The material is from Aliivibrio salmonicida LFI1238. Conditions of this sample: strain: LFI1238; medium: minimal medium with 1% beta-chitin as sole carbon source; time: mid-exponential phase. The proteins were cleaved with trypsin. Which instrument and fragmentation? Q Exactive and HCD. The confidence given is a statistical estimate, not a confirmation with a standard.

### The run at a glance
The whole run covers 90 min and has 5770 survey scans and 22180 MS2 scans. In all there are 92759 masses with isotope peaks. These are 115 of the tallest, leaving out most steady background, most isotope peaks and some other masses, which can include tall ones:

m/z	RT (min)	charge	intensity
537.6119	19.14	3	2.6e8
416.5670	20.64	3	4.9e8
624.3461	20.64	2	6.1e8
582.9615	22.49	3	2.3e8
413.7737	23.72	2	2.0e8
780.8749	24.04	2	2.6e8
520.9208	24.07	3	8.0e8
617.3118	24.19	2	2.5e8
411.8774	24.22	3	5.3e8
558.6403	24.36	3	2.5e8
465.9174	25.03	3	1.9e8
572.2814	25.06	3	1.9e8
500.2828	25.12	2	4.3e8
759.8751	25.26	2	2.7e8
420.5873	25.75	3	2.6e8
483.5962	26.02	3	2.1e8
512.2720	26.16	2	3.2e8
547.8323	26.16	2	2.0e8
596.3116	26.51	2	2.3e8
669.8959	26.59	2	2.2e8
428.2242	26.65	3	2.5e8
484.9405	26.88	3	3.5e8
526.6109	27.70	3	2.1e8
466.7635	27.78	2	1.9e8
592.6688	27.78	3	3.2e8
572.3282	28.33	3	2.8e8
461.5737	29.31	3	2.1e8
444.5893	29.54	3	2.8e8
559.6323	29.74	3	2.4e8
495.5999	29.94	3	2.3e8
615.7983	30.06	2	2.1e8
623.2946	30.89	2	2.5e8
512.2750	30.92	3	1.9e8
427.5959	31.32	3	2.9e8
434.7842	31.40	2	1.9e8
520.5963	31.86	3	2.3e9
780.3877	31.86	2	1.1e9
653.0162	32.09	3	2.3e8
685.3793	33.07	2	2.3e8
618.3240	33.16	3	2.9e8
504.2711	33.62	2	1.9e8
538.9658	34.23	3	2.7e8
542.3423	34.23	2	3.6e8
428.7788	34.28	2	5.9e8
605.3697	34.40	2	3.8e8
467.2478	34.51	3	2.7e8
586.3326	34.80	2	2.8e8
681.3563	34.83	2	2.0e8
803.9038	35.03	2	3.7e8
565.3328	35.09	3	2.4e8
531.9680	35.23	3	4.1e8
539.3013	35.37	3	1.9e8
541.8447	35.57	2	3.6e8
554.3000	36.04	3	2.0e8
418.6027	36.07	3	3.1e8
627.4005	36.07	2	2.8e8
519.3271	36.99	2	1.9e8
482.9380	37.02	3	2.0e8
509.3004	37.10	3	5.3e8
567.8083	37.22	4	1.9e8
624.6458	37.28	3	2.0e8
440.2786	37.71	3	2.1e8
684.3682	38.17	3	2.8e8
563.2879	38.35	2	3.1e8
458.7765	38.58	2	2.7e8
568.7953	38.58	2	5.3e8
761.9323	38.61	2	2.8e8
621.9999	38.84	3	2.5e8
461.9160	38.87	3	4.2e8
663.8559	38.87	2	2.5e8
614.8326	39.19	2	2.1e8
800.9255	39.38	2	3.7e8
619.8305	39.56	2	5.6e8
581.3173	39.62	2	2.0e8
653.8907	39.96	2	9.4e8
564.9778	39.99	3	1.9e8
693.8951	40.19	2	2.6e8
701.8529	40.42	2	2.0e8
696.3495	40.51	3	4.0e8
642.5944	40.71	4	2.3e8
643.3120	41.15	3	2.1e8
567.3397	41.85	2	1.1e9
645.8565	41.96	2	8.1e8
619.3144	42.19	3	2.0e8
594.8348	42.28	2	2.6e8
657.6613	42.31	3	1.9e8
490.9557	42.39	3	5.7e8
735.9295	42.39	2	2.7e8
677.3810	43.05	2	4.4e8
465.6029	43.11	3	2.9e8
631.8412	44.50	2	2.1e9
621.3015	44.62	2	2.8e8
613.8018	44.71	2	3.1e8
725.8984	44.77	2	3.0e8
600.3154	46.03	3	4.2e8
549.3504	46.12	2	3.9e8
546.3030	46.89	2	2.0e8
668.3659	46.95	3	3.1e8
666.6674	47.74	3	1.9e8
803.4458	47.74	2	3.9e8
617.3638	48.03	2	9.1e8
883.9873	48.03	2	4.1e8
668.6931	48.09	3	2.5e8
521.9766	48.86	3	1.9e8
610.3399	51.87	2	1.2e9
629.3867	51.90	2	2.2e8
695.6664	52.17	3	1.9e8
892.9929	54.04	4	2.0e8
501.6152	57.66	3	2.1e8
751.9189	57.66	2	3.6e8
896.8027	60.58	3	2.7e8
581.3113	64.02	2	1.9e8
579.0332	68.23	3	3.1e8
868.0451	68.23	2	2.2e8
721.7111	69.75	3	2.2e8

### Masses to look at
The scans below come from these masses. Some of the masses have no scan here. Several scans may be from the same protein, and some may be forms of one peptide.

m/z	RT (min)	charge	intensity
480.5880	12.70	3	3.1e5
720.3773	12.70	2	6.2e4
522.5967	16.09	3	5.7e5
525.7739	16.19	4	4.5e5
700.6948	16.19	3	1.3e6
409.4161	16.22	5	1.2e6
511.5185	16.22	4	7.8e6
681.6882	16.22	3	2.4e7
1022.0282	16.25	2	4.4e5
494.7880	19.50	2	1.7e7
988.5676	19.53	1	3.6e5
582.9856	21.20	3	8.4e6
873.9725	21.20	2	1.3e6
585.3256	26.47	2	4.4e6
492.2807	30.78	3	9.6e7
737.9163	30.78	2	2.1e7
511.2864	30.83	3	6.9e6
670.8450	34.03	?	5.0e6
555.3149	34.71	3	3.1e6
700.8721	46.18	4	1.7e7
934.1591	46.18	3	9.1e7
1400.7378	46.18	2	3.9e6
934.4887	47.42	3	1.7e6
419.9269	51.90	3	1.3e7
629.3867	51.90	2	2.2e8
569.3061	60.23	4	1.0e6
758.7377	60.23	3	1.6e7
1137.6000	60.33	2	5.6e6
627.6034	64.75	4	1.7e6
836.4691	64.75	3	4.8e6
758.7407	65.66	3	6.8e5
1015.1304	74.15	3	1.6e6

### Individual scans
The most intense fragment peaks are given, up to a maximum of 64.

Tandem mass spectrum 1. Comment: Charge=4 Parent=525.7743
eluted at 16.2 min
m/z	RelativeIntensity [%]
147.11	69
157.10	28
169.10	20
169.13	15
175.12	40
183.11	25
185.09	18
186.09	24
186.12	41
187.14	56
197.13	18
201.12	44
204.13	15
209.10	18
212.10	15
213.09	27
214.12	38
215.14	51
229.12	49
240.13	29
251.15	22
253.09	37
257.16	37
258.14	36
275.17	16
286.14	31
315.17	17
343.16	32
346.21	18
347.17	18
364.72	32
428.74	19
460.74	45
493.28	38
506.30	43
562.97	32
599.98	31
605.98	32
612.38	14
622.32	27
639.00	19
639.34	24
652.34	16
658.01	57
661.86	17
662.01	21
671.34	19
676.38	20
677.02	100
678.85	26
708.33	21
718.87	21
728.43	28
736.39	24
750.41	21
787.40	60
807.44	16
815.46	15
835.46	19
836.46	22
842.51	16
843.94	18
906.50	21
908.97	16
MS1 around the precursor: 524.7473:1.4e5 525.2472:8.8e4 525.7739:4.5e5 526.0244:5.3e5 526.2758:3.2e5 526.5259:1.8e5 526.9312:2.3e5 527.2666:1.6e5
Assignment: AGGVELHDTK[Carbamidomethyl]EGVKEFAQK (prob. 0.40); alternatively AGGVELHDTKEGVK[Carbamidomethyl]EFAQK (prob. 0.15); alternatively AGGVELHDTKE[Carbamidomethyl]GVKEFAQK (prob. 0.05); alternatively AGGVELHD[Carbamidomethyl]TKEGVKEFAQK (prob. 0.05)
Source protein: Succinate--CoA ligase [ADP-forming] subunit beta (sucC, B6EHV6), if the peptide is right
Fragment ions, assuming the first: 147.11 y1, 186.09 b3, 214.12 int(GGV), 257.16 y2-H2O, 258.14 y2-NH3, 275.17 y2, 286.14 int(GVE), 343.16 int(GGVE), 346.21 y3, 347.17 int(FAQ), 493.28 y4, 562.97 y14+++, 605.98 y15+++, 622.32 y5, 639.00 y16+++, 639.34 y16+++ isotope, 658.01 y17+++, 677.02 y18+++, 718.87 y12++, 750.41 y6, 787.40 y13++, 843.94 y14++, 906.50 y8

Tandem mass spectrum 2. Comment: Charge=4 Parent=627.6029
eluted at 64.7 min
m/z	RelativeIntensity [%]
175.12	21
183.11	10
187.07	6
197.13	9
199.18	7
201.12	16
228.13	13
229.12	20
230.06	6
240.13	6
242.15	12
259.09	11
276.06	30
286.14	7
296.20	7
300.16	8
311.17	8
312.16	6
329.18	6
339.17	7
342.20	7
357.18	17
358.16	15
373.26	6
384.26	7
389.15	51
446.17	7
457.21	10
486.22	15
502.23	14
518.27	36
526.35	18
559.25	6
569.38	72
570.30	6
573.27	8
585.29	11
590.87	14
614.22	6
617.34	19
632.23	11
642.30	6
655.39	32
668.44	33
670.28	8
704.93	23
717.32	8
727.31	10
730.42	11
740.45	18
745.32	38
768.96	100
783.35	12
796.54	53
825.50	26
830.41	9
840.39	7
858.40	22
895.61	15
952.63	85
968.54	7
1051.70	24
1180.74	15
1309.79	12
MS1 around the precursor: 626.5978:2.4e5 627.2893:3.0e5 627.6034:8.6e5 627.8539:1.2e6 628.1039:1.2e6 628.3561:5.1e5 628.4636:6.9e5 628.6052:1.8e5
Assignment: C[Carbamidomethyl]DLIADGIIGAVEEVGVKVPVVVR (prob. 0.99)
Source protein: Succinate--CoA ligase [ADP-forming] subunit beta (sucC, B6EHV6)
Fragment ions: 175.12 y1, 187.07 int(AD), 197.13 int(VP), 201.12 int(DL-CO), 228.13 int(GAV), 229.12 int(DL), 242.15 int(IGA), 259.09 int(EE), 276.06 b2, 286.14 int(DGI), 296.20 int(VPV), 300.16 int(IAD), 342.20 int(DLI), 357.18 int(IADG), 358.16 int(VEE), 373.26 y3, 384.26 int(VGVK), 389.15 b3, 502.23 b4, 526.35 y10++, 569.38 y5, 573.27 b5, 590.87 y11++, 655.39 y12++, 668.44 y6, 670.28 b6-H2O, 704.93 y13++, 717.32 a7, 727.31 b7-H2O, 740.45 y14++, 745.32 b7, 768.96 y15++, 796.54 y7, 825.50 y16++, 830.41 a8, 840.39 b8-H2O, 858.40 b8, 895.61 y8, 952.63 y9, 1051.70 y10, 1180.74 y11, 1309.79 y12

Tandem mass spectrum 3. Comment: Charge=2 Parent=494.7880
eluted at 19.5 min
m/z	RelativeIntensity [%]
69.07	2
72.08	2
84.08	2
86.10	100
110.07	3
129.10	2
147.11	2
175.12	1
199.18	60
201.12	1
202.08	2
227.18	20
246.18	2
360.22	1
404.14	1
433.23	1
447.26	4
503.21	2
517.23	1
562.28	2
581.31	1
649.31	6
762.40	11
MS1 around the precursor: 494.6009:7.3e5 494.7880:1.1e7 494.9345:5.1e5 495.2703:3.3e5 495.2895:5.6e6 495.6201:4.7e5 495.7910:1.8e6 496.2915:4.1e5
Assignment: IILSDSNVK (prob. 0.99)
Source protein: Succinate--CoA ligase [ADP-forming] subunit beta (sucC, B6EHV6)
Fragment ions: 72.08 V immonium, 84.08 K-NH3 immonium, 86.10 L/I immonium, 129.10 y1-H2O, 147.11 y1, 199.18 a2, 201.12 int(LS), 202.08 int(SN), 227.18 b2, 246.18 y2, 360.22 y3, 404.14 int(SDSN), 447.26 y4, 562.28 y5, 649.31 y6, 762.40 y7

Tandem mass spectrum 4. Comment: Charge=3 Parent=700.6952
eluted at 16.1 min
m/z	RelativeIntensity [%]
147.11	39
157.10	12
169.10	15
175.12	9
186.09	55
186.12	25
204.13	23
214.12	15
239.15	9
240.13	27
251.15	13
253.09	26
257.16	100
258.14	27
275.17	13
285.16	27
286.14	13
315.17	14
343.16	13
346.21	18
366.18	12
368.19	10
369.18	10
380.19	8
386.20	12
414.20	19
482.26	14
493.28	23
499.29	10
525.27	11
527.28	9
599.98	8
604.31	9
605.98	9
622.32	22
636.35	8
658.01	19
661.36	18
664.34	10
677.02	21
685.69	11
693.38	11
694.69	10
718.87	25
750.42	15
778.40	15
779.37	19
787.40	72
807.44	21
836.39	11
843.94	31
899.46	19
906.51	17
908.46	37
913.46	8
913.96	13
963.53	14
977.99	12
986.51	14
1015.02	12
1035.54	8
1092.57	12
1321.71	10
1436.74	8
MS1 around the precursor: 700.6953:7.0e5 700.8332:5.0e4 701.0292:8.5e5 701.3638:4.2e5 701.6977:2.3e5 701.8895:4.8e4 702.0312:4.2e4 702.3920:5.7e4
Assignment: AGGVELHDTKEGVK[Carbamidomethyl]EFAQK (prob. 0.70)
Source protein: Succinate--CoA ligase [ADP-forming] subunit beta (sucC, B6EHV6), if the peptide is right
Fragment ions: 147.11 y1, 157.10 int(GV), 186.09 b3, 214.12 int(GGV), 251.15 int(LH), 253.09 int(HD), 257.16 y2-H2O, 258.14 y2-NH3, 275.17 y2, 285.16 b4, 286.14 int(GVE), 315.17 int(K[Carbamidomethyl]E), 343.16 int(GGVE), 346.21 y3, 366.18 int(LHD), 380.19 int(ELH), 386.20 a5, 414.20 b5, 482.26 y8++, 493.28 y4, 499.29 a6, 527.28 b6, 604.31 y5-H2O, 622.32 y5, 636.35 a7, 658.01 y17+++, 661.36 y11++, 664.34 b7, 677.02 y18+++, 694.69 precursor-H2O+++, 718.87 y12++, 778.40 y13-H2O++, 779.37 b8, 787.40 y13++, 807.44 y6, 843.94 y14++, 899.46 y15-H2O++, 906.51 y7, 908.46 y15++, 913.46 b17++, 913.96 b17++ isotope, 963.53 y8, 977.99 y17-NH3++, 986.51 y17++, 1015.02 y18++, 1092.57 y9, 1321.71 y11, 1436.74 y12

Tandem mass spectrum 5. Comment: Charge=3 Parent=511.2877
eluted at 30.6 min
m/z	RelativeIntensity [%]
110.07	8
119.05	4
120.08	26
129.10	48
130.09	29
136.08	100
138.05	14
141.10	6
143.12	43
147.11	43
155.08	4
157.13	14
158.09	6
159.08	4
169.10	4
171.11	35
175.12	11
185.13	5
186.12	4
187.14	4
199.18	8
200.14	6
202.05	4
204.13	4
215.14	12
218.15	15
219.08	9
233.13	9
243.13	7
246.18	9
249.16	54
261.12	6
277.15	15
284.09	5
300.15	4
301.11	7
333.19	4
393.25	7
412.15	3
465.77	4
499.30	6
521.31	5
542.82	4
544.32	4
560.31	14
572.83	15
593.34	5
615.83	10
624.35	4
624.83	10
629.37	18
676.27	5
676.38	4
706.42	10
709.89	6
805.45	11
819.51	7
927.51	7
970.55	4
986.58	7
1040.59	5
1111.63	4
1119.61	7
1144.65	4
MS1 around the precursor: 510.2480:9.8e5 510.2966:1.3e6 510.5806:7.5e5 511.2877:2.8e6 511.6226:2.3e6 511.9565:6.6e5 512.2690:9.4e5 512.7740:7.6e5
Assignment: LGLEGDQIK[Carbamidomethyl]QFVK (prob. 0.90)
Source protein: Succinate--CoA ligase [ADP-forming] subunit beta (sucC, B6EHV6)
Fragment ions: 120.08 F immonium, 129.10 y1-H2O, 130.09 y1-NH3, 143.12 a2, 147.11 y1, 171.11 b2, 246.18 y2, 300.15 int(GLE), 301.11 int(GDQ), 393.25 y3, 465.77 y7-NH3++, 521.31 y4, 560.31 y9++, 615.83 y10-H2O++, 624.83 y10++, 706.42 y5, 709.89 y12++, 819.51 y6, 1119.61 y9

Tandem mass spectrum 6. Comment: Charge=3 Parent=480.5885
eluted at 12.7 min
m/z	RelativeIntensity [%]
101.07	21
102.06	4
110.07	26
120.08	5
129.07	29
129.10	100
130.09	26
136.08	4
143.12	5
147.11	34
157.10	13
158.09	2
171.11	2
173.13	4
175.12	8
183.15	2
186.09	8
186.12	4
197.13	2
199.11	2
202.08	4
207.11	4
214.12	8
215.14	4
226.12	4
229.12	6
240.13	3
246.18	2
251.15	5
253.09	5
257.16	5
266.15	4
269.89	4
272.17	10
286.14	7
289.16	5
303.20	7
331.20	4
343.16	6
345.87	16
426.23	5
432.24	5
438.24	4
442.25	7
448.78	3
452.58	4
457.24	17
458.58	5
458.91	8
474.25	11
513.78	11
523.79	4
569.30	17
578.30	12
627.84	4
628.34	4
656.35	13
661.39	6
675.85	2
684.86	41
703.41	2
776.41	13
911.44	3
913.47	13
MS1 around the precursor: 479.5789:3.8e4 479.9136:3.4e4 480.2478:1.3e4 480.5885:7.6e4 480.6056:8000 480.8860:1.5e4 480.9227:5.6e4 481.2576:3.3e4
Assignment: AGGVELHDTKEGVK (prob. 0.99)
Source protein: Succinate--CoA ligase [ADP-forming] subunit beta (sucC, B6EHV6)
Fragment ions: 101.07 a2, 102.06 E immonium, 110.07 H immonium, 129.07 b2, 129.10 y1-H2O, 130.09 y1-NH3, 147.11 y1, 157.10 int(GV), 158.09 a3, 186.09 b3, 214.12 int(GGV), 229.12 int(VE), 246.18 y2, 251.15 int(LH), 253.09 int(HD), 286.14 int(GVE), 303.20 y3, 331.20 y6++, 343.16 int(GGVE), 432.24 y4, 457.24 y8++, 513.78 y9++, 569.30 y10-H2O++, 578.30 y10++, 627.84 y11++, 628.34 y11++ isotope, 656.35 y12++, 661.39 y6, 675.85 y13-H2O++, 684.86 y13++, 776.41 y7, 913.47 y8

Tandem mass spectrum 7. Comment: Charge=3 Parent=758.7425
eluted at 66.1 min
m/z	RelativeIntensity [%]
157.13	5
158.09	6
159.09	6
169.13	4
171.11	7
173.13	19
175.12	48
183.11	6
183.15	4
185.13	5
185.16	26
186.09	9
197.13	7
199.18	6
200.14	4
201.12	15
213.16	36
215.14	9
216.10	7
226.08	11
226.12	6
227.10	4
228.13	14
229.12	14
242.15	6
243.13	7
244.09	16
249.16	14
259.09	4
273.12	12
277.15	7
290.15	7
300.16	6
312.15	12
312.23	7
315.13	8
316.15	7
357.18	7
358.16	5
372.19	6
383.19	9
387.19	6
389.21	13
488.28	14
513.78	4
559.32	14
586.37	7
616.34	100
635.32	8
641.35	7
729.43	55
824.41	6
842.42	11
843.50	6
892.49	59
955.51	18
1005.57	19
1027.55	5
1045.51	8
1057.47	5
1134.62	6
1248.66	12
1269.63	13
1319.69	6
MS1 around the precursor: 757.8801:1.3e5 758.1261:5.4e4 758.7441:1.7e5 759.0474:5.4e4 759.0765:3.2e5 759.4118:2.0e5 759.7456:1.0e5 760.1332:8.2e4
Assignment: VLVEEASNIANELYLGAVVDR (prob. 0.90)
Source protein: Succinate--CoA ligase [ADP-forming] subunit beta (sucC, B6EHV6)
Fragment ions: 157.13 int(IA-CO), 158.09 y1-NH3, 171.11 int(LG), 175.12 y1, 185.13 int(IA), 185.16 a2, 186.09 int(AN), 200.14 int(NI-CO), 201.12 int(VE-CO), 213.16 b2, 215.14 int(EL-CO), 216.10 int(NE-CO), 226.08 int(NE-H2O), 228.13 int(NI), 229.12 int(VE), 242.15 int(LGA), 243.13 int(EL), 244.09 int(NE), 249.16 int(LY-CO), 259.09 int(EE), 273.12 y2-NH3, 277.15 int(LY), 290.15 y2, 312.23 b3, 315.13 int(ANE), 357.18 int(NEL), 358.16 int(VEE), 372.19 y3-NH3, 389.21 y3, 488.28 y4, 559.32 y5, 616.34 y6, 641.35 b6, 729.43 y7, 824.41 b8-H2O, 842.42 b8, 892.49 y8, 955.51 b9, 1005.57 y9, 1134.62 y10, 1248.66 y11, 1269.63 b12, 1319.69 y12

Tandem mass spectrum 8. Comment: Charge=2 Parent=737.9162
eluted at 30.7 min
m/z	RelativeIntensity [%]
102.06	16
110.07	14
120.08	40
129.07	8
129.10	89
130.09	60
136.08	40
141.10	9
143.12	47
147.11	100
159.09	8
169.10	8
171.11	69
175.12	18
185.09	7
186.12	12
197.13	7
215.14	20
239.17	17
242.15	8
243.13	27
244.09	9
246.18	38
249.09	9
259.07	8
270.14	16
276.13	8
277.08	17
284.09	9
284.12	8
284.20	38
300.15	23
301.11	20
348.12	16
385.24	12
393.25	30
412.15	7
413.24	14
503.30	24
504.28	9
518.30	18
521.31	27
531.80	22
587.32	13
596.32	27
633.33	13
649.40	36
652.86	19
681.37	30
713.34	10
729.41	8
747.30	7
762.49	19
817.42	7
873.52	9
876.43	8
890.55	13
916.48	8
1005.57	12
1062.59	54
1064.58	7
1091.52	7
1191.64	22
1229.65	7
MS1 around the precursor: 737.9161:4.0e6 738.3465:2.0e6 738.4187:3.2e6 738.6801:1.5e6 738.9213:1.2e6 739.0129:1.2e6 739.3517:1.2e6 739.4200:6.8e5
Relative to scan 5, the neutral mass is about 57.02 Da lighter. Shared peaks include that scan's b2, y1, y2, y3 and y4. Moved by the same mass, divided by the ion's charge: that scan's y5 to 649.40, y6 to 762.49, y9 to 1062.59, y9++ to 531.80, y10++ to 596.32.
Assignment: LGLEGDQIKQFVK (prob. 0.99)
Source protein: Succinate--CoA ligase [ADP-forming] subunit beta (sucC, B6EHV6)
Fragment ions: 102.06 E immonium, 120.08 F immonium, 129.10 y1-H2O, 130.09 y1-NH3, 143.12 a2, 147.11 y1, 171.11 b2, 215.14 int(LE-CO), 242.15 int(QI), 243.13 int(LE), 244.09 int(DQ), 246.18 y2, 276.13 int(QF), 284.20 b3, 300.15 int(GLE), 301.11 int(GDQ), 385.24 a4, 393.25 y3, 413.24 b4, 503.30 y4-H2O, 504.28 y4-NH3, 521.31 y4, 531.80 y9++, 587.32 y10-H2O++, 596.32 y10++, 649.40 y5, 652.86 y11++, 681.37 y12++, 713.34 b7, 762.49 y6, 873.52 y7-NH3, 890.55 y7, 1005.57 y8, 1062.59 y9, 1191.64 y10, 1229.65 b11

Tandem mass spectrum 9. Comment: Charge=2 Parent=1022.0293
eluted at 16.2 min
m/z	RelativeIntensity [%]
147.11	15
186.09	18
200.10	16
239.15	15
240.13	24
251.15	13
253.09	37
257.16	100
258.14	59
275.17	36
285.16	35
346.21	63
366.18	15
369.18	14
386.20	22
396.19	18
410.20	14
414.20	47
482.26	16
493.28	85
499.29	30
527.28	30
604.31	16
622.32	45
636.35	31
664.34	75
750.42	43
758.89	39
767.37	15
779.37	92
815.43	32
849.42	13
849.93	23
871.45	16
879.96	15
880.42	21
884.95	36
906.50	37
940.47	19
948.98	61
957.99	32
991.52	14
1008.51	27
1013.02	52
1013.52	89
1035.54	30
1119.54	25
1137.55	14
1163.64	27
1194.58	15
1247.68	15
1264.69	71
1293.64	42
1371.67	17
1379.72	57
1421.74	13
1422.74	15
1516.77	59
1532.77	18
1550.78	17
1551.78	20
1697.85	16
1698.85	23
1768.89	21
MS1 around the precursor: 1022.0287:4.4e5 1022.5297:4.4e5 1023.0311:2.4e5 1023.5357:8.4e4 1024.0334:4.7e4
Compared with scan 6, this peptide measures about 603.30 Da heavier. The peaks in common include scan 6's b3 and y1. Moved by the same mass: that scan's y3 to 906.50 (y8 here), y4 to 1035.54 (y9 here), y6 to 1264.69 (y11 here), y7 to 1379.72 (y12 here), y8 to 1516.77 (y13 here).
Assignment: AGGVELHDTKEGVKEFAQK (prob. 0.99)
Source protein: Succinate--CoA ligase [ADP-forming] subunit beta (sucC, B6EHV6)
Fragment ions: 147.11 y1, 186.09 b3, 200.10 int(AQ), 251.15 int(LH), 253.09 int(HD), 257.16 y2-H2O, 258.14 y2-NH3, 275.17 y2, 285.16 b4, 346.21 y3, 366.18 int(LHD), 386.20 a5, 396.19 b5-H2O, 414.20 b5, 493.28 y4, 499.29 a6, 527.28 b6, 604.31 y5-H2O, 622.32 y5, 636.35 a7, 664.34 b7, 750.42 y6, 758.89 y13++, 767.37 b15-NH3++, 779.37 b8, 815.43 y14++, 871.45 y15-NH3++, 879.96 y15++, 880.42 b9, 884.95 b17++, 906.50 y8, 940.47 b18-NH3++, 948.98 b18++, 1008.51 b10, 1013.02 precursor-H2O++, 1013.52 precursor-NH3++, 1035.54 y9, 1119.54 b11-H2O, 1137.55 b11, 1163.64 y10, 1194.58 b12, 1264.69 y11, 1293.64 b13, 1379.72 y12, 1421.74 b14, 1422.74 b14 isotope, 1516.77 y13, 1532.77 b15-H2O, 1550.78 b15, 1551.78 b15 isotope, 1697.85 b16, 1698.85 b16 isotope, 1768.89 b17

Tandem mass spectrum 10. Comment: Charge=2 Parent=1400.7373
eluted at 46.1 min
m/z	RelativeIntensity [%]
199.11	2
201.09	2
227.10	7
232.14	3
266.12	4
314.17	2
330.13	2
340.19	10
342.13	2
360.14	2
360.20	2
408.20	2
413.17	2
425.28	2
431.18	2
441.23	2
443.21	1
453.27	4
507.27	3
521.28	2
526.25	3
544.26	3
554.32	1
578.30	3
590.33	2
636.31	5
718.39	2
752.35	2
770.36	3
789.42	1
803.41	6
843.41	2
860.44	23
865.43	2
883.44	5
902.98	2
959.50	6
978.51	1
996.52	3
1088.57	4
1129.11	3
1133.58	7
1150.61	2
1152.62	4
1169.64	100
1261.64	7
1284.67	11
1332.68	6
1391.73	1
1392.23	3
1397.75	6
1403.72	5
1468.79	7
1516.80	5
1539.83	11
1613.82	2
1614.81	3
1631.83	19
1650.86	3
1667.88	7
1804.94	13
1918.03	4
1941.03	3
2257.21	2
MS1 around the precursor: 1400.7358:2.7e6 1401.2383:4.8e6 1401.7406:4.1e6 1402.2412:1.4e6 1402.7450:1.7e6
Assignment: IAEETPELIHQAAIDPLVGPQAFQGR (prob. 0.99)
Source protein: Succinate--CoA ligase [ADP-forming] subunit beta (sucC, B6EHV6)
Fragment ions: 199.11 int(TP), 201.09 int(AE), 227.10 int(PE), 232.14 y2, 266.12 int(HQ), 314.17 b3, 330.13 int(AEE), 340.19 int(PEL), 342.13 int(EET-H2O), 360.14 int(EET), 360.20 y3, 408.20 int(HQAA), 431.18 int(AEET), 441.23 int(TPEL), 443.21 b4, 453.27 int(PELI), 507.27 y4, 526.25 b5-H2O, 544.26 b5, 578.30 y5, 590.33 int(PELIH), 718.39 int(PELIHQ), 752.35 b7-H2O, 770.36 b7, 803.41 y7, 843.41 y8-NH3, 860.44 y8, 865.43 b8-H2O, 883.44 b8, 902.98 y17++, 959.50 y9, 978.51 b9-H2O, 996.52 b9, 1129.11 y21++, 1133.58 b10, 1152.62 y11-NH3, 1169.64 y11, 1261.64 b11, 1284.67 y12, 1332.68 b12, 1391.73 precursor-H2O++, 1392.23 precursor-NH3++, 1397.75 y13, 1403.72 b13, 1468.79 y14, 1516.80 b14, 1539.83 y15, 1613.82 b15-H2O, 1614.81 b15-NH3, 1631.83 b15, 1650.86 y16-NH3, 1667.88 y16, 1804.94 y17, 1918.03 y18, 1941.03 b18, 2257.21 y21

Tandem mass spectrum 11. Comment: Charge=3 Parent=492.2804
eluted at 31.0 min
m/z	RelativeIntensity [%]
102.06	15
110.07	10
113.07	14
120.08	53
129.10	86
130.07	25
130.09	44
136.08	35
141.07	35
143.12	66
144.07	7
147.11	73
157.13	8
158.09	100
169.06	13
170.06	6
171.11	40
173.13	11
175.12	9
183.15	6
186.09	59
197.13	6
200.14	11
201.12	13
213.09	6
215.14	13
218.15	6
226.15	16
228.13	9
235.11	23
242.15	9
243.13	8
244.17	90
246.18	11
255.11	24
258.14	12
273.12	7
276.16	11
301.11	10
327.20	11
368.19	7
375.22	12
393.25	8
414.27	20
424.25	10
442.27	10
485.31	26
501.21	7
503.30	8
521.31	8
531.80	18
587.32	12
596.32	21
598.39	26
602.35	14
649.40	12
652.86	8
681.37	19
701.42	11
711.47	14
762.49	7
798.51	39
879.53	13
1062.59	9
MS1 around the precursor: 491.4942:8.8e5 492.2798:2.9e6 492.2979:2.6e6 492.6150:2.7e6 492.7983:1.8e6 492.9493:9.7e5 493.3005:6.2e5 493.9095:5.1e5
Same neutral mass as scan 8, at another charge and at about the same time. The peaks in common include scan 8's y4, y5, y6, y9, y9++, y10++, y11++ and y12++.
Assignment: LGLEGDQIKQFVK (prob. 0.99)
Source protein: Succinate--CoA ligase [ADP-forming] subunit beta (sucC, B6EHV6)
Fragment ions: 102.06 E immonium, 120.08 F immonium, 129.10 y1-H2O, 130.09 y1-NH3, 143.12 a2, 147.11 y1, 171.11 b2, 197.13 y3++, 246.18 y2, 301.11 int(GDQ), 393.25 y3, 503.30 y4-H2O, 521.31 y4, 531.80 y9++, 587.32 y10-H2O++, 596.32 y10++, 649.40 y5, 652.86 y11++, 681.37 y12++, 762.49 y6, 1062.59 y9
Probable second peptide in the scan: NASLLAGLPK/2 at m/z 492.30, with 186.09 b2, 244.17 y2, 273.12 b3, 414.27 y4, 485.31 y5, 598.39 y6, 711.47 y7, 798.51 y8

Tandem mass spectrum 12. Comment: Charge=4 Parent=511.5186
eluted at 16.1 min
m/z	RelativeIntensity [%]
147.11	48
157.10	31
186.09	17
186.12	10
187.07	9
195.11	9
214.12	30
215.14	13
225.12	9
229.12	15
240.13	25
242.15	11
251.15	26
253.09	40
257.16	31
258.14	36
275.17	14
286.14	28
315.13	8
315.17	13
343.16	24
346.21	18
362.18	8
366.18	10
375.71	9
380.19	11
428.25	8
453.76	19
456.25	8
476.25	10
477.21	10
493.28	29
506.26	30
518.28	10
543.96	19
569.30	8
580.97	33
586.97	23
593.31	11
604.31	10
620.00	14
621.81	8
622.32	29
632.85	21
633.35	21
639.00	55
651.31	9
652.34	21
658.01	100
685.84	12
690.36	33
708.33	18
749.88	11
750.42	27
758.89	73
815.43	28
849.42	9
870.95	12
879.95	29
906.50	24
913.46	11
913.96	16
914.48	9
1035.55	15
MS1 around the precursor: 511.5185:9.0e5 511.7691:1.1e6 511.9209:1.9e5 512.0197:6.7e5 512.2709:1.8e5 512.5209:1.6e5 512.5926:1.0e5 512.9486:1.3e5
Same neutral mass as scan 9, at another charge and at about the same time. The peaks in common include scan 9's y4, y5, y6, y8, y9, y13++, y14++ and y15++.
Assignment: AGGVELHDTKEGVKEFAQK (prob. 0.99)
Source protein: Succinate--CoA ligase [ADP-forming] subunit beta (sucC, B6EHV6)
Fragment ions: 147.11 y1, 157.10 int(GV), 186.09 b3, 187.07 int(EG), 214.12 int(GGV), 229.12 int(VE), 251.15 int(LH), 253.09 int(HD), 257.16 y2-H2O, 258.14 y2-NH3, 275.17 y2, 286.14 int(GVE), 315.17 int(KEG), 343.16 int(GGVE), 346.21 y3, 362.18 int(ELH-H2O), 366.18 int(LHD), 375.71 y6++, 380.19 int(ELH), 453.76 y8++, 476.25 y4-NH3, 493.28 y4, 506.26 y13+++, 518.28 y9++, 543.96 y14+++, 586.97 y15+++, 604.31 y5-H2O, 620.00 y16+++, 622.32 y5, 632.85 y11++, 633.35 y11++ isotope, 639.00 y17+++, 658.01 y18+++, 690.36 y12++, 749.88 y13-H2O++, 750.42 y6, 758.89 y13++, 815.43 y14++, 870.95 y15-H2O++, 879.95 y15++, 906.50 y8, 1035.55 y9

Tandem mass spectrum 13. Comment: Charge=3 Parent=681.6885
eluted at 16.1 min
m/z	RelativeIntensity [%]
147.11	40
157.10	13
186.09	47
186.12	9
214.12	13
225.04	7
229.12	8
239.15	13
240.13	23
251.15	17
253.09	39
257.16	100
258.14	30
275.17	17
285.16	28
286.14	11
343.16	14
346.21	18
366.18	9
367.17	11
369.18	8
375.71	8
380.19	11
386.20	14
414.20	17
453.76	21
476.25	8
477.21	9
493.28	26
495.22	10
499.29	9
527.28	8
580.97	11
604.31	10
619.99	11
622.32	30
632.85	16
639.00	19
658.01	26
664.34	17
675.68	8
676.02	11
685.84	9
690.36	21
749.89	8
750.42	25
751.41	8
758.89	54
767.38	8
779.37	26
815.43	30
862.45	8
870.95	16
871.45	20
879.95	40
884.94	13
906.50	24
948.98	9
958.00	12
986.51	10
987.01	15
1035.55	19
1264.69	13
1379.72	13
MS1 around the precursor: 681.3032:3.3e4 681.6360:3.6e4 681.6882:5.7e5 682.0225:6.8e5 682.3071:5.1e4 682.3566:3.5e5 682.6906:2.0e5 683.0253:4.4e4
Same neutral mass as scan 9, in a different charge state and at about the same time. The peaks in common include that scan's y6, y8, y9, y11, y12, y13++, y14++ and y15++.
Assignment: AGGVELHDTKEGVKEFAQK (prob. 0.99)
Source protein: Succinate--CoA ligase [ADP-forming] subunit beta (sucC, B6EHV6)
Fragment ions: 147.11 y1, 157.10 int(GV), 186.09 b3, 214.12 int(GGV), 229.12 int(VE), 251.15 int(LH), 253.09 int(HD), 257.16 y2-H2O, 258.14 y2-NH3, 275.17 y2, 285.16 b4, 286.14 int(GVE), 343.16 int(GGVE), 346.21 y3, 366.18 int(LHD), 375.71 y6++, 380.19 int(ELH), 386.20 a5, 414.20 b5, 453.76 y8++, 476.25 y4-NH3, 493.28 y4, 495.22 int(ELHD), 499.29 a6, 527.28 b6, 604.31 y5-H2O, 619.99 y16+++, 622.32 y5, 632.85 y11++, 639.00 y17+++, 658.01 y18+++, 664.34 b7, 675.68 precursor-H2O+++, 676.02 precursor-NH3+++, 690.36 y12++, 749.89 y13-H2O++, 750.42 y6, 758.89 y13++, 767.38 b15-NH3++, 779.37 b8, 815.43 y14++, 870.95 y15-H2O++, 871.45 y15-NH3++, 879.95 y15++, 884.94 b17++, 906.50 y8, 948.98 b18++, 958.00 y17++, 986.51 y18++, 987.01 y18++ isotope, 1035.55 y9, 1264.69 y11, 1379.72 y12

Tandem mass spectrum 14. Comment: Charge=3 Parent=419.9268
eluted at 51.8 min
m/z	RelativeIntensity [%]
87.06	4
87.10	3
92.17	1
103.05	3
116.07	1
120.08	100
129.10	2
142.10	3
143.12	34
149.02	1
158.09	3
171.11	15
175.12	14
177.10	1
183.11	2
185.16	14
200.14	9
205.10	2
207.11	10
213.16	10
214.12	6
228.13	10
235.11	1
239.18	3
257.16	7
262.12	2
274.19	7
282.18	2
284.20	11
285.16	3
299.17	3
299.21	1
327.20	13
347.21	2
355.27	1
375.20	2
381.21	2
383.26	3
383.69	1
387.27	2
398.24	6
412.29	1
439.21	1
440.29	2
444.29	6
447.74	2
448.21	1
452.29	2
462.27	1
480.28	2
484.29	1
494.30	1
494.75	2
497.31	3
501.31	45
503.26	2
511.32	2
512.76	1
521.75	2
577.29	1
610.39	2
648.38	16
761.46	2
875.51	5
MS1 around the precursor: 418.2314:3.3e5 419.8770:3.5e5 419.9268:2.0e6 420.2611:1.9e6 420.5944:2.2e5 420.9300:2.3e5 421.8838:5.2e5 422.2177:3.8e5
Assignment: AVLVNIFGGIVR (prob. 0.99)
Source protein: Succinate--CoA ligase [ADP-forming] subunit beta (sucC, B6EHV6)
Fragment ions: 87.06 N immonium, 120.08 F immonium, 143.12 a2, 158.09 y1-NH3, 171.11 b2, 175.12 y1, 177.10 int(FG-CO), 185.16 int(VL-CO), 200.14 int(NI-CO), 205.10 int(FG), 213.16 int(VL), 214.12 int(VN), 228.13 int(NI), 257.16 y2-NH3, 262.12 int(FGG), 274.19 y2, 284.20 b3, 327.20 int(LVN), 355.27 a4, 375.20 int(NIF), 383.26 b4, 387.27 y3, 440.29 int(LVNI), 444.29 y4, 480.28 b5-NH3, 484.29 y5-NH3, 497.31 b5, 501.31 y5, 610.39 b6, 648.38 y6, 761.46 y7, 875.51 y8

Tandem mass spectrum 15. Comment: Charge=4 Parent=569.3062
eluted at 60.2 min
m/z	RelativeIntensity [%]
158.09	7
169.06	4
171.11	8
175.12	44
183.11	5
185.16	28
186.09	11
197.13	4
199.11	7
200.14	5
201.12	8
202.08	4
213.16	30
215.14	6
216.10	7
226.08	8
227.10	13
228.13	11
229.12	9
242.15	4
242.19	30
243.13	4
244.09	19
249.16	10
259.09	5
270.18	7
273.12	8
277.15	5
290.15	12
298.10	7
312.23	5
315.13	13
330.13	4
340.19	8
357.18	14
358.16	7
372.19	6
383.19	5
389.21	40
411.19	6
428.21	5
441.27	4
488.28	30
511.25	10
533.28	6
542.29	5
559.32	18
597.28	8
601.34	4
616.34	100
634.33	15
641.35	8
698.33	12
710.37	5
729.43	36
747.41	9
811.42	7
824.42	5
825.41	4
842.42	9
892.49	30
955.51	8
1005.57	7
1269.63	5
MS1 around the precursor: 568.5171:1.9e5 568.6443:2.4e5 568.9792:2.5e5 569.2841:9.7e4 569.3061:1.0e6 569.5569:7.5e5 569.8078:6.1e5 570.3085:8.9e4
The same neutral mass as scan 7, in a different charge state, but 6 min earlier. The peaks in common include that scan's y2, y3, y4, y5, y6, y7, y8 and y9.
Assignment: VLVEEASNIANELYLGAVVDR (prob. 0.99)
Source protein: Succinate--CoA ligase [ADP-forming] subunit beta (sucC, B6EHV6)
Fragment ions: 158.09 y1-NH3, 171.11 int(LG), 175.12 y1, 185.16 a2, 186.09 int(AN), 200.14 int(NI-CO), 201.12 int(VE-CO), 202.08 int(SN), 213.16 b2, 215.14 int(EL-CO), 216.10 int(NE-CO), 226.08 int(NE-H2O), 228.13 int(NI), 229.12 int(VE), 242.15 int(LGA), 243.13 int(EL), 244.09 int(NE), 249.16 int(LY-CO), 259.09 int(EE), 270.18 int(AVV), 273.12 y2-NH3, 277.15 int(LY), 290.15 y2, 312.23 b3, 315.13 int(ANE), 330.13 int(EEA), 357.18 int(NEL), 358.16 int(VEE), 372.19 y3-NH3, 389.21 y3, 428.21 int(IANE), 441.27 b4, 488.28 y4, 559.32 y5, 616.34 y6, 641.35 b6, 710.37 b7-H2O, 729.43 y7, 824.42 b8-H2O, 825.41 b8-NH3, 842.42 b8, 892.49 y8, 955.51 b9, 1005.57 y9, 1269.63 b12

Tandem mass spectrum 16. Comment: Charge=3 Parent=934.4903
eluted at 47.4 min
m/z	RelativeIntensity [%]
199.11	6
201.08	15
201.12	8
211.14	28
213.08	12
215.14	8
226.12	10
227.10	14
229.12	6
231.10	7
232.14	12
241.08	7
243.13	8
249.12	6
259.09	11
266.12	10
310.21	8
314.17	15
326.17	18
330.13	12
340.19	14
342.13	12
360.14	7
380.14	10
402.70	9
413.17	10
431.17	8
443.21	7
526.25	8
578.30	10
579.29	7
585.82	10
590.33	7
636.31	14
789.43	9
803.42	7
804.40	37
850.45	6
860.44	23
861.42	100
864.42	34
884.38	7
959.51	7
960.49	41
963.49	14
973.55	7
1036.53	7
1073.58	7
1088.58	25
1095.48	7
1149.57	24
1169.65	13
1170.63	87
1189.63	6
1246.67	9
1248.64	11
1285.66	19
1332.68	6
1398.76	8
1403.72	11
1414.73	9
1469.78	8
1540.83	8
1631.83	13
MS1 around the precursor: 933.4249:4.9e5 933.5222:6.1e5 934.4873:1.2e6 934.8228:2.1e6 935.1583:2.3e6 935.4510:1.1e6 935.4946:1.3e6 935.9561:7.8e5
Against scan 10, the neutral mass is about 0.99 Da heavier. The peaks in common include that scan's b3, b4, b12, b13, b15, y2 and y5. Moved by the same mass: scan 10's y7 to 804.40, y8 to 861.42, y9 to 960.49, y11 to 1170.63, y12 to 1285.66.
Assignment: IAEETPELIHQAAIDPLVGPQ[Deamidated]AFQGR (prob. 0.55); alternatively IAEETPELIHQAAIDPLVGPQAFQ[Deamidated]GR (prob. 0.40)
Source protein: Succinate--CoA ligase [ADP-forming] subunit beta (sucC, B6EHV6)
Fragment ions, assuming the first: 232.14 y2, 310.21 int(PLV), 314.17 b3, 326.17 int(IDP), 330.13 int(AEE), 340.19 int(PEL), 342.13 int(EET-H2O), 360.14 int(EET), 402.70 y7++, 431.17 int(AEET), 443.21 b4, 526.25 b5-H2O, 578.30 y5, 585.82 y11++, 590.33 int(PELIH), 804.40 y7, 861.42 y8, 960.49 y9, 1073.58 y10, 1170.63 y11, 1285.66 y12, 1332.68 b12, 1403.72 b13, 1469.78 y14, 1631.83 b15

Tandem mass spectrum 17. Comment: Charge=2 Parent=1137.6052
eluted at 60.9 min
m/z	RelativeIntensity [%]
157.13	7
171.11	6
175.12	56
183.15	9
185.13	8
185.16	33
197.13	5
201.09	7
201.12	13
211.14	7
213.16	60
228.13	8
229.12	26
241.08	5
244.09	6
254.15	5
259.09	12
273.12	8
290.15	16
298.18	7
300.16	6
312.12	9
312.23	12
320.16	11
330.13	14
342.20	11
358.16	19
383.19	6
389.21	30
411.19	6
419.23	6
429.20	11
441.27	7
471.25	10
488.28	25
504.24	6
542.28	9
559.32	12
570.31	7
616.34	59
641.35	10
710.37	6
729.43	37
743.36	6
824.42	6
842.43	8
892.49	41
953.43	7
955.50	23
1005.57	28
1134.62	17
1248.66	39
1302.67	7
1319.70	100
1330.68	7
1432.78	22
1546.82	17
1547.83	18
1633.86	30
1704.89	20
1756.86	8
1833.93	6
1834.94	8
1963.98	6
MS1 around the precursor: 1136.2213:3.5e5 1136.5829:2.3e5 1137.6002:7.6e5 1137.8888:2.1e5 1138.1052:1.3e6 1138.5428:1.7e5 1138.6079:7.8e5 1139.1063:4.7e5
The same neutral mass as scan 15, in a different charge state. Shared peaks include that scan's y2, y3, y4, y5, y6, y7, y8 and y9.
Assignment: VLVEEASNIANELYLGAVVDR (prob. 0.99)
Source protein: Succinate--CoA ligase [ADP-forming] subunit beta (sucC, B6EHV6)
Fragment ions: 157.13 int(IA-CO), 171.11 int(LG), 175.12 y1, 185.13 int(IA), 185.16 a2, 201.09 int(EA), 201.12 int(VE-CO), 213.16 b2, 228.13 int(NI), 229.12 int(VE), 241.08 int(EE-H2O), 244.09 int(NE), 259.09 int(EE), 273.12 y2-NH3, 290.15 y2, 312.12 int(EEA-H2O), 312.23 b3, 330.13 int(EEA), 342.20 int(LVE), 358.16 int(VEE), 389.21 y3, 429.20 int(VEEA), 441.27 b4, 471.25 int(LVEE), 488.28 y4, 559.32 y5, 570.31 b5, 616.34 y6, 641.35 b6, 710.37 b7-H2O, 729.43 y7, 824.42 b8-H2O, 842.43 b8, 892.49 y8, 955.50 b9, 1005.57 y9, 1134.62 y10, 1248.66 y11, 1302.67 y12-NH3, 1319.70 y12, 1432.78 y13, 1546.82 y14, 1547.83 y14 isotope, 1633.86 y15, 1704.89 y16, 1833.93 y17, 1834.94 y17 isotope

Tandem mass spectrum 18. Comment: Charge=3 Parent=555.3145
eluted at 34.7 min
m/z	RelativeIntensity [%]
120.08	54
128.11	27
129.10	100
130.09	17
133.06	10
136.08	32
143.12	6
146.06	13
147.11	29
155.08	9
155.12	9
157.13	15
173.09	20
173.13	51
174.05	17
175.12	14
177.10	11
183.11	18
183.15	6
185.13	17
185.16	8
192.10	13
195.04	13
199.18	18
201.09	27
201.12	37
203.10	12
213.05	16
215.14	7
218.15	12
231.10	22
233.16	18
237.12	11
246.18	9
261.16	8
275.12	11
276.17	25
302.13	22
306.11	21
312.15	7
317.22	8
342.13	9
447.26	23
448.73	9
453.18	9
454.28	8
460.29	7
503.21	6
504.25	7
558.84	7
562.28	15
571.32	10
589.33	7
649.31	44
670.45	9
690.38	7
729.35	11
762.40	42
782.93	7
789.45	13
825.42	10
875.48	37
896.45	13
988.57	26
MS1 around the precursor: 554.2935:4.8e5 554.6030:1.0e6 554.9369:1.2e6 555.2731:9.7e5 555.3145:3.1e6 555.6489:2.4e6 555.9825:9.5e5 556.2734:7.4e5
Relative to scan 3, this peptide measures about 675.36 Da heavier. Recurring here: that scan's y1, y2, y4, y5, y6 and y7.
Assignment: VTEAFKIILSDSNVK (prob. 0.99)
Source protein: Succinate--CoA ligase [ADP-forming] subunit beta (sucC, B6EHV6)
Fragment ions: 120.08 F immonium, 129.10 y1-H2O, 130.09 y1-NH3, 147.11 y1, 173.13 a2, 183.11 b2-H2O, 201.12 b2, 246.18 y2, 302.13 int(TEA), 312.15 b3-H2O, 447.26 y4, 460.29 int(AFKI), 558.84 y10++, 562.28 y5, 649.31 y6, 762.40 y7, 782.93 y14++, 789.45 b7, 875.48 y8, 988.57 y9

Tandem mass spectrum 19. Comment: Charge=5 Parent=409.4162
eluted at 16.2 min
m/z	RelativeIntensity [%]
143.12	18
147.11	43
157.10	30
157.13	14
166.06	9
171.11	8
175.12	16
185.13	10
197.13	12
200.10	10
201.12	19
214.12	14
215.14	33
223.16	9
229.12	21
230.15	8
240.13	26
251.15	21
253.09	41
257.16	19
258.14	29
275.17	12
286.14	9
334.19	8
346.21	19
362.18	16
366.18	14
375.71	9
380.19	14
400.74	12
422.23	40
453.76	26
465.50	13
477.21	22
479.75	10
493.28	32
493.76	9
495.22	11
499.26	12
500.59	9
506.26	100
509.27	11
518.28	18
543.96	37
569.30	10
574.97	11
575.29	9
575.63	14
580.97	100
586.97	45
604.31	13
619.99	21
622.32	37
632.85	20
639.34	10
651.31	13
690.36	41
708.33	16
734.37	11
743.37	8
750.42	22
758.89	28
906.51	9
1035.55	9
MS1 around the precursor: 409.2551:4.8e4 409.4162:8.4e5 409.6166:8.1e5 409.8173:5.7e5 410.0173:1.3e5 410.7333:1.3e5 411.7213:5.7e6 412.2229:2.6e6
The same neutral mass as scan 9, in a different charge state and at about the same time. Shared peaks include that scan's y2, y3, y4, y5, y6, y8, y9 and y13++.
Assignment: AGGVELHDTKEGVKEFAQK (prob. 0.99)
Source protein: Succinate--CoA ligase [ADP-forming] subunit beta (sucC, B6EHV6)
Fragment ions: 147.11 y1, 157.10 int(GV), 200.10 int(AQ), 201.12 int(VE-CO), 214.12 int(GGV), 223.16 int(LH-CO), 229.12 int(VE), 230.15 int(TK), 251.15 int(LH), 253.09 int(HD), 257.16 y2-H2O, 258.14 y2-NH3, 275.17 y2, 286.14 int(GVE), 346.21 y3, 362.18 int(ELH-H2O), 366.18 int(LHD), 375.71 y6++, 380.19 int(ELH), 422.23 y11+++, 453.76 y8++, 493.28 y4, 495.22 int(ELHD), 506.26 y13+++, 509.27 b6-H2O, 518.28 y9++, 543.96 y14+++, 586.97 y15+++, 604.31 y5-H2O, 619.99 y16+++, 622.32 y5, 632.85 y11++, 690.36 y12++, 750.42 y6, 758.89 y13++, 906.51 y8, 1035.55 y9

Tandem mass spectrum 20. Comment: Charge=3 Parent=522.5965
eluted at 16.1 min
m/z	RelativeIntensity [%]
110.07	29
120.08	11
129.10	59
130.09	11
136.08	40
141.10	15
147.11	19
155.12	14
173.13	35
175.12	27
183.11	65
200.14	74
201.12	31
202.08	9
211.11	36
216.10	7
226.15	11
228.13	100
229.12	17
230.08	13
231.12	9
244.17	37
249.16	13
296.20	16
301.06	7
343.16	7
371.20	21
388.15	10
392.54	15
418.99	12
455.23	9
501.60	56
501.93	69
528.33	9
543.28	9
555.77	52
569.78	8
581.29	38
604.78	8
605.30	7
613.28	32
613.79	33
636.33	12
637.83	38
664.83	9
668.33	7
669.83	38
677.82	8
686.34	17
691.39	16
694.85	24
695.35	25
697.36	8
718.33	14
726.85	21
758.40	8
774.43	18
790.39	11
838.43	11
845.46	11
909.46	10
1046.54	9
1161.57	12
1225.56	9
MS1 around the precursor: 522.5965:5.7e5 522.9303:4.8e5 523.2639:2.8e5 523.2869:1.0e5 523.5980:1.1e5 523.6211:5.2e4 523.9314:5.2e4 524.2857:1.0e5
Assignment: INIDSNAM[Oxidation]YRQPK (prob. 0.99)
Source protein: Succinate--CoA ligase [ADP-forming] subunit beta (sucC, B6EHV6)
Fragment ions: 129.10 y1-H2O, 130.09 y1-NH3, 136.08 Y immonium, 147.11 y1, 200.14 a2, 211.11 b2-NH3, 226.15 y2-H2O, 228.13 b2, 244.17 y2, 343.16 int(NID), 388.15 int(DSNA), 455.23 y7++, 528.33 y4, 543.28 b5, 555.77 y9++, 581.29 y10-CH4SO++, 604.78 y10-NH3++, 613.28 y10++, 613.79 y10++ isotope, 637.83 y11-CH4SO++, 669.83 y11++, 691.39 y5, 694.85 y12-CH4SO++, 695.35 y12-CH4SO++ isotope, 718.33 y12-NH3++, 726.85 y12++, 774.43 y6-CH4SO, 838.43 y6, 845.46 y7-CH4SO, 909.46 y7, 1046.54 y9-CH4SO, 1161.57 y10-CH4SO, 1225.56 y10

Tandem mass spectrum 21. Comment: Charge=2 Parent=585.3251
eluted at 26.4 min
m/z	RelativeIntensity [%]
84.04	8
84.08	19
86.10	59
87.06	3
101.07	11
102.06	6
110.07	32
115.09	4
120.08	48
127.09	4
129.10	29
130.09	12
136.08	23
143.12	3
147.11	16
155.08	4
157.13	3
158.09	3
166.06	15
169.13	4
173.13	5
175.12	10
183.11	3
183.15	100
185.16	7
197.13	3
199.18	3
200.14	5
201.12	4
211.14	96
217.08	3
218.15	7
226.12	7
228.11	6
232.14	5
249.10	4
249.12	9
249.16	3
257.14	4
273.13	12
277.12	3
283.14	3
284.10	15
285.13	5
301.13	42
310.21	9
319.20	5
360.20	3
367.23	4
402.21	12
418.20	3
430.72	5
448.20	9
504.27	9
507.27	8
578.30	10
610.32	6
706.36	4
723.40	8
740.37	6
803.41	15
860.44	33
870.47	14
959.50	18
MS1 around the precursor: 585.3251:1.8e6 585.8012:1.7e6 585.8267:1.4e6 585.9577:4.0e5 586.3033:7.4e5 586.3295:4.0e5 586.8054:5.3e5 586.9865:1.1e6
Against scan 10, the neutral mass is about 1630.82 Da lighter. The peaks in common include scan 10's y2, y3, y4, y5, y7, y8 and y9. Moved by the same mass: that scan's b18 to 310.21 (b3 here).
Assignment: PLVGPQAFQGR (prob. 0.99)
Source protein: Succinate--CoA ligase [ADP-forming] subunit beta (sucC, B6EHV6)
Fragment ions: 84.04 Q-NH3 immonium, 86.10 L/I immonium, 101.07 Q immonium, 120.08 F immonium, 127.09 int(GP-CO), 155.08 int(GP), 158.09 y1-NH3, 175.12 y1, 183.15 a2, 211.14 b2, 226.12 int(PQ), 232.14 y2, 283.14 int(GPQ), 310.21 b3, 360.20 y3, 367.23 b4, 402.21 y7++, 430.72 y8++, 507.27 y4, 578.30 y5, 706.36 y6, 803.41 y7, 860.44 y8, 959.50 y9

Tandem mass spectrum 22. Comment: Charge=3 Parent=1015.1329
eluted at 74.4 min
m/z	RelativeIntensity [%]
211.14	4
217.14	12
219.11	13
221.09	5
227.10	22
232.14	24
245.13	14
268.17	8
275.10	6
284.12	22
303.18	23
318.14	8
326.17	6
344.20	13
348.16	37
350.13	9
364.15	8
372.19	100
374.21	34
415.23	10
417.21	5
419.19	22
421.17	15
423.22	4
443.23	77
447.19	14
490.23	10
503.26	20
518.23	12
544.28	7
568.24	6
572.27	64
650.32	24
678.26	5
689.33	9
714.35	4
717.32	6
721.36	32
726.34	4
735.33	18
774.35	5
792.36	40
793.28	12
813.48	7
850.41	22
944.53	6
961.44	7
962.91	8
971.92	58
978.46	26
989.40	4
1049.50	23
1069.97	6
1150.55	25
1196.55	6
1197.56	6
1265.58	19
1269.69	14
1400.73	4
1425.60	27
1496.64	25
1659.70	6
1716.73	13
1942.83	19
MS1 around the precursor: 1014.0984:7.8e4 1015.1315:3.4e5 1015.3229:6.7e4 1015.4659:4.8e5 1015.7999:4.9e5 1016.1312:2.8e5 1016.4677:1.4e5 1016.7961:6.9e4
Assignment: [Gln->pyro-Glu]-QLFAEYGLPVPEGYAC[Carbamidomethyl]DTAQEAFEAAGR (prob. 0.99)
Source protein: Succinate--CoA ligase [ADP-forming] subunit beta (sucC, B6EHV6)
Fragment ions: 211.14 int(LP), 219.11 int(FA), 221.09 int(YG), 227.10 int(PE), 232.14 y2, 268.17 int(GLP), 284.12 int(PEG), 303.18 y3, 326.17 int(VPE), 344.20 a3, 348.16 int(FAE), 350.13 int(EYG), 364.15 int(AEY), 372.19 b3, 374.21 y4, 415.23 a4, 419.19 int(AFEA), 421.17 int(AEYG), 423.22 int(PVPE), 443.23 b4, 447.19 int(PEGY), 503.26 y5, 518.23 int(PEGYA), 544.28 a5, 572.27 b5, 650.32 y6, 678.26 int(PEGYAC[Carbamidomethyl]), 717.32 b6-H2O, 721.36 y7, 735.33 b6, 774.35 b7-H2O, 792.36 b7, 850.41 y8, 961.44 y9-NH3, 962.91 y18-H2O++, 971.92 y18++, 978.46 y9, 1049.50 y10, 1069.97 y20++, 1150.55 y11, 1265.58 y12, 1425.60 y13, 1496.64 y14, 1659.70 y15, 1716.73 y16, 1942.83 y18

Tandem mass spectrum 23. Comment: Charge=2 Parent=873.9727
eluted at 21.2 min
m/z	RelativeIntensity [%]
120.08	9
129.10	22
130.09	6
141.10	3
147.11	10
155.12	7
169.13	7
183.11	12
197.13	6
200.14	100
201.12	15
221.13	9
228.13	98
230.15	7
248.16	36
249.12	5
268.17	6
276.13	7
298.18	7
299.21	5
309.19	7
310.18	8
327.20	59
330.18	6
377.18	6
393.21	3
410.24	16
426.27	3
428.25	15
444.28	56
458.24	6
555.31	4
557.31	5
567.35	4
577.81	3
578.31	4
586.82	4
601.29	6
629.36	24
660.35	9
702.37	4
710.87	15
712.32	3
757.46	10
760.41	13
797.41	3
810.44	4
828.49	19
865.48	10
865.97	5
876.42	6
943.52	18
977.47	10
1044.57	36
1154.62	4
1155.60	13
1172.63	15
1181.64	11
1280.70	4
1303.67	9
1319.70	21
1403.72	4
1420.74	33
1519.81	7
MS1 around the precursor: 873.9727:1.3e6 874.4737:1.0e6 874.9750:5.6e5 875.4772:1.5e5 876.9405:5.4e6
Assignment: NLVTFQTDAKGQPVTK (prob. 0.99)
Source protein: Succinate--CoA ligase [ADP-forming] subunit beta (sucC, B6EHV6)
Fragment ions: 120.08 F immonium, 129.10 y1-H2O, 130.09 y1-NH3, 147.11 y1, 169.13 int(PV-CO), 183.11 int(VT-H2O), 197.13 int(PV), 200.14 a2, 201.12 int(VT), 221.13 int(TF-CO), 228.13 b2, 230.15 y2-H2O, 248.16 y2, 249.12 int(TF), 276.13 int(FQ), 298.18 int(PVT), 299.21 a3, 309.19 b3-H2O, 310.18 b3-NH3, 327.20 b3, 377.18 int(TFQ), 410.24 b4-H2O, 426.27 y4-H2O, 428.25 b4, 444.28 y4, 555.31 y5-NH3, 557.31 b5-H2O, 577.81 y11-H2O++, 578.31 y11-NH3++, 586.82 y11++, 629.36 y6, 660.35 y12++, 710.87 y13++, 757.46 y7, 760.41 y14++, 828.49 y8, 943.52 y9, 1044.57 y10, 1154.62 y11-H2O, 1155.60 y11-NH3, 1172.63 y11, 1303.67 b12, 1319.70 y12, 1403.72 y13-NH3, 1420.74 y13, 1519.81 y14

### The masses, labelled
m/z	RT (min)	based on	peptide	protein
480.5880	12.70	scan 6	AGGVELHDTKEGVK	sucC
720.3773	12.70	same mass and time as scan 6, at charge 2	AGGVELHDTKEGVK	sucC
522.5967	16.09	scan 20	INIDSNAM[Oxidation]YRQPK	sucC
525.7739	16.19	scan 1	AGGVELHDTK[Carbamidomethyl]EGVKEFAQK (only a guess)	sucC, if the peptide is right
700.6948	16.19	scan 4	AGGVELHDTKEGVK[Carbamidomethyl]EFAQK (uncertain)	sucC, if the peptide is right
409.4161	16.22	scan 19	AGGVELHDTKEGVKEFAQK	sucC
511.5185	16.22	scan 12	AGGVELHDTKEGVKEFAQK	sucC
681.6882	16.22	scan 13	AGGVELHDTKEGVKEFAQK	sucC
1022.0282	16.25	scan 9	AGGVELHDTKEGVKEFAQK	sucC
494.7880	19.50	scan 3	IILSDSNVK	sucC
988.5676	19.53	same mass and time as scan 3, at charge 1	IILSDSNVK	sucC
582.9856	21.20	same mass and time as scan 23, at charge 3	NLVTFQTDAKGQPVTK	sucC
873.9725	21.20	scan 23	NLVTFQTDAKGQPVTK	sucC
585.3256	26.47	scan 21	PLVGPQAFQGR	sucC
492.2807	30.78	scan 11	LGLEGDQIKQFVK	sucC
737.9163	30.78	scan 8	LGLEGDQIKQFVK	sucC
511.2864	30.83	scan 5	LGLEGDQIK[Carbamidomethyl]QFVK	sucC
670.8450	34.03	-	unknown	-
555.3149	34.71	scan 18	VTEAFKIILSDSNVK	sucC
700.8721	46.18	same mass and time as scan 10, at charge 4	IAEETPELIHQAAIDPLVGPQAFQGR	sucC
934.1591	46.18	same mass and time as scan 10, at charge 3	IAEETPELIHQAAIDPLVGPQAFQGR	sucC
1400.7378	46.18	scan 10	IAEETPELIHQAAIDPLVGPQAFQGR	sucC
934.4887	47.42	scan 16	IAEETPELIHQAAIDPLVGPQ[Deamidated]AFQGR (site uncertain)	sucC
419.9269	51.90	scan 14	AVLVNIFGGIVR	sucC
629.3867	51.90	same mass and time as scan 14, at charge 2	AVLVNIFGGIVR	sucC
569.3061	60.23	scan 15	VLVEEASNIANELYLGAVVDR	sucC
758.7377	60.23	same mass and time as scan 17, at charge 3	VLVEEASNIANELYLGAVVDR	sucC
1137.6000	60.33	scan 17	VLVEEASNIANELYLGAVVDR	sucC
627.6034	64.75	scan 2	C[Carbamidomethyl]DLIADGIIGAVEEVGVKVPVVVR	sucC
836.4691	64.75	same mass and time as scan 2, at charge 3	C[Carbamidomethyl]DLIADGIIGAVEEVGVKVPVVVR	sucC
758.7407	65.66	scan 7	VLVEEASNIANELYLGAVVDR	sucC
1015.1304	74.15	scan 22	[Gln->pyro-Glu]-QLFAEYGLPVPEGYAC[Carbamidomethyl]DTAQEAFEAAGR	sucC

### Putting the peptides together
- Scans 2, 3, 5, 6, 7, 8, 9, 10, 11, 12, 13, 14, 15, 16, 17, 18, 19, 20, 21, 22 and 23: 13 peptides of Succinate--CoA ligase [ADP-forming] subunit beta (sucC, B6EHV6). These scans cover residues 10-37, 57-75, 80-116, 136-161, 167-179, 216-228 and 298-348 of its 388 residues. Scans 1 and 4 may belong here too.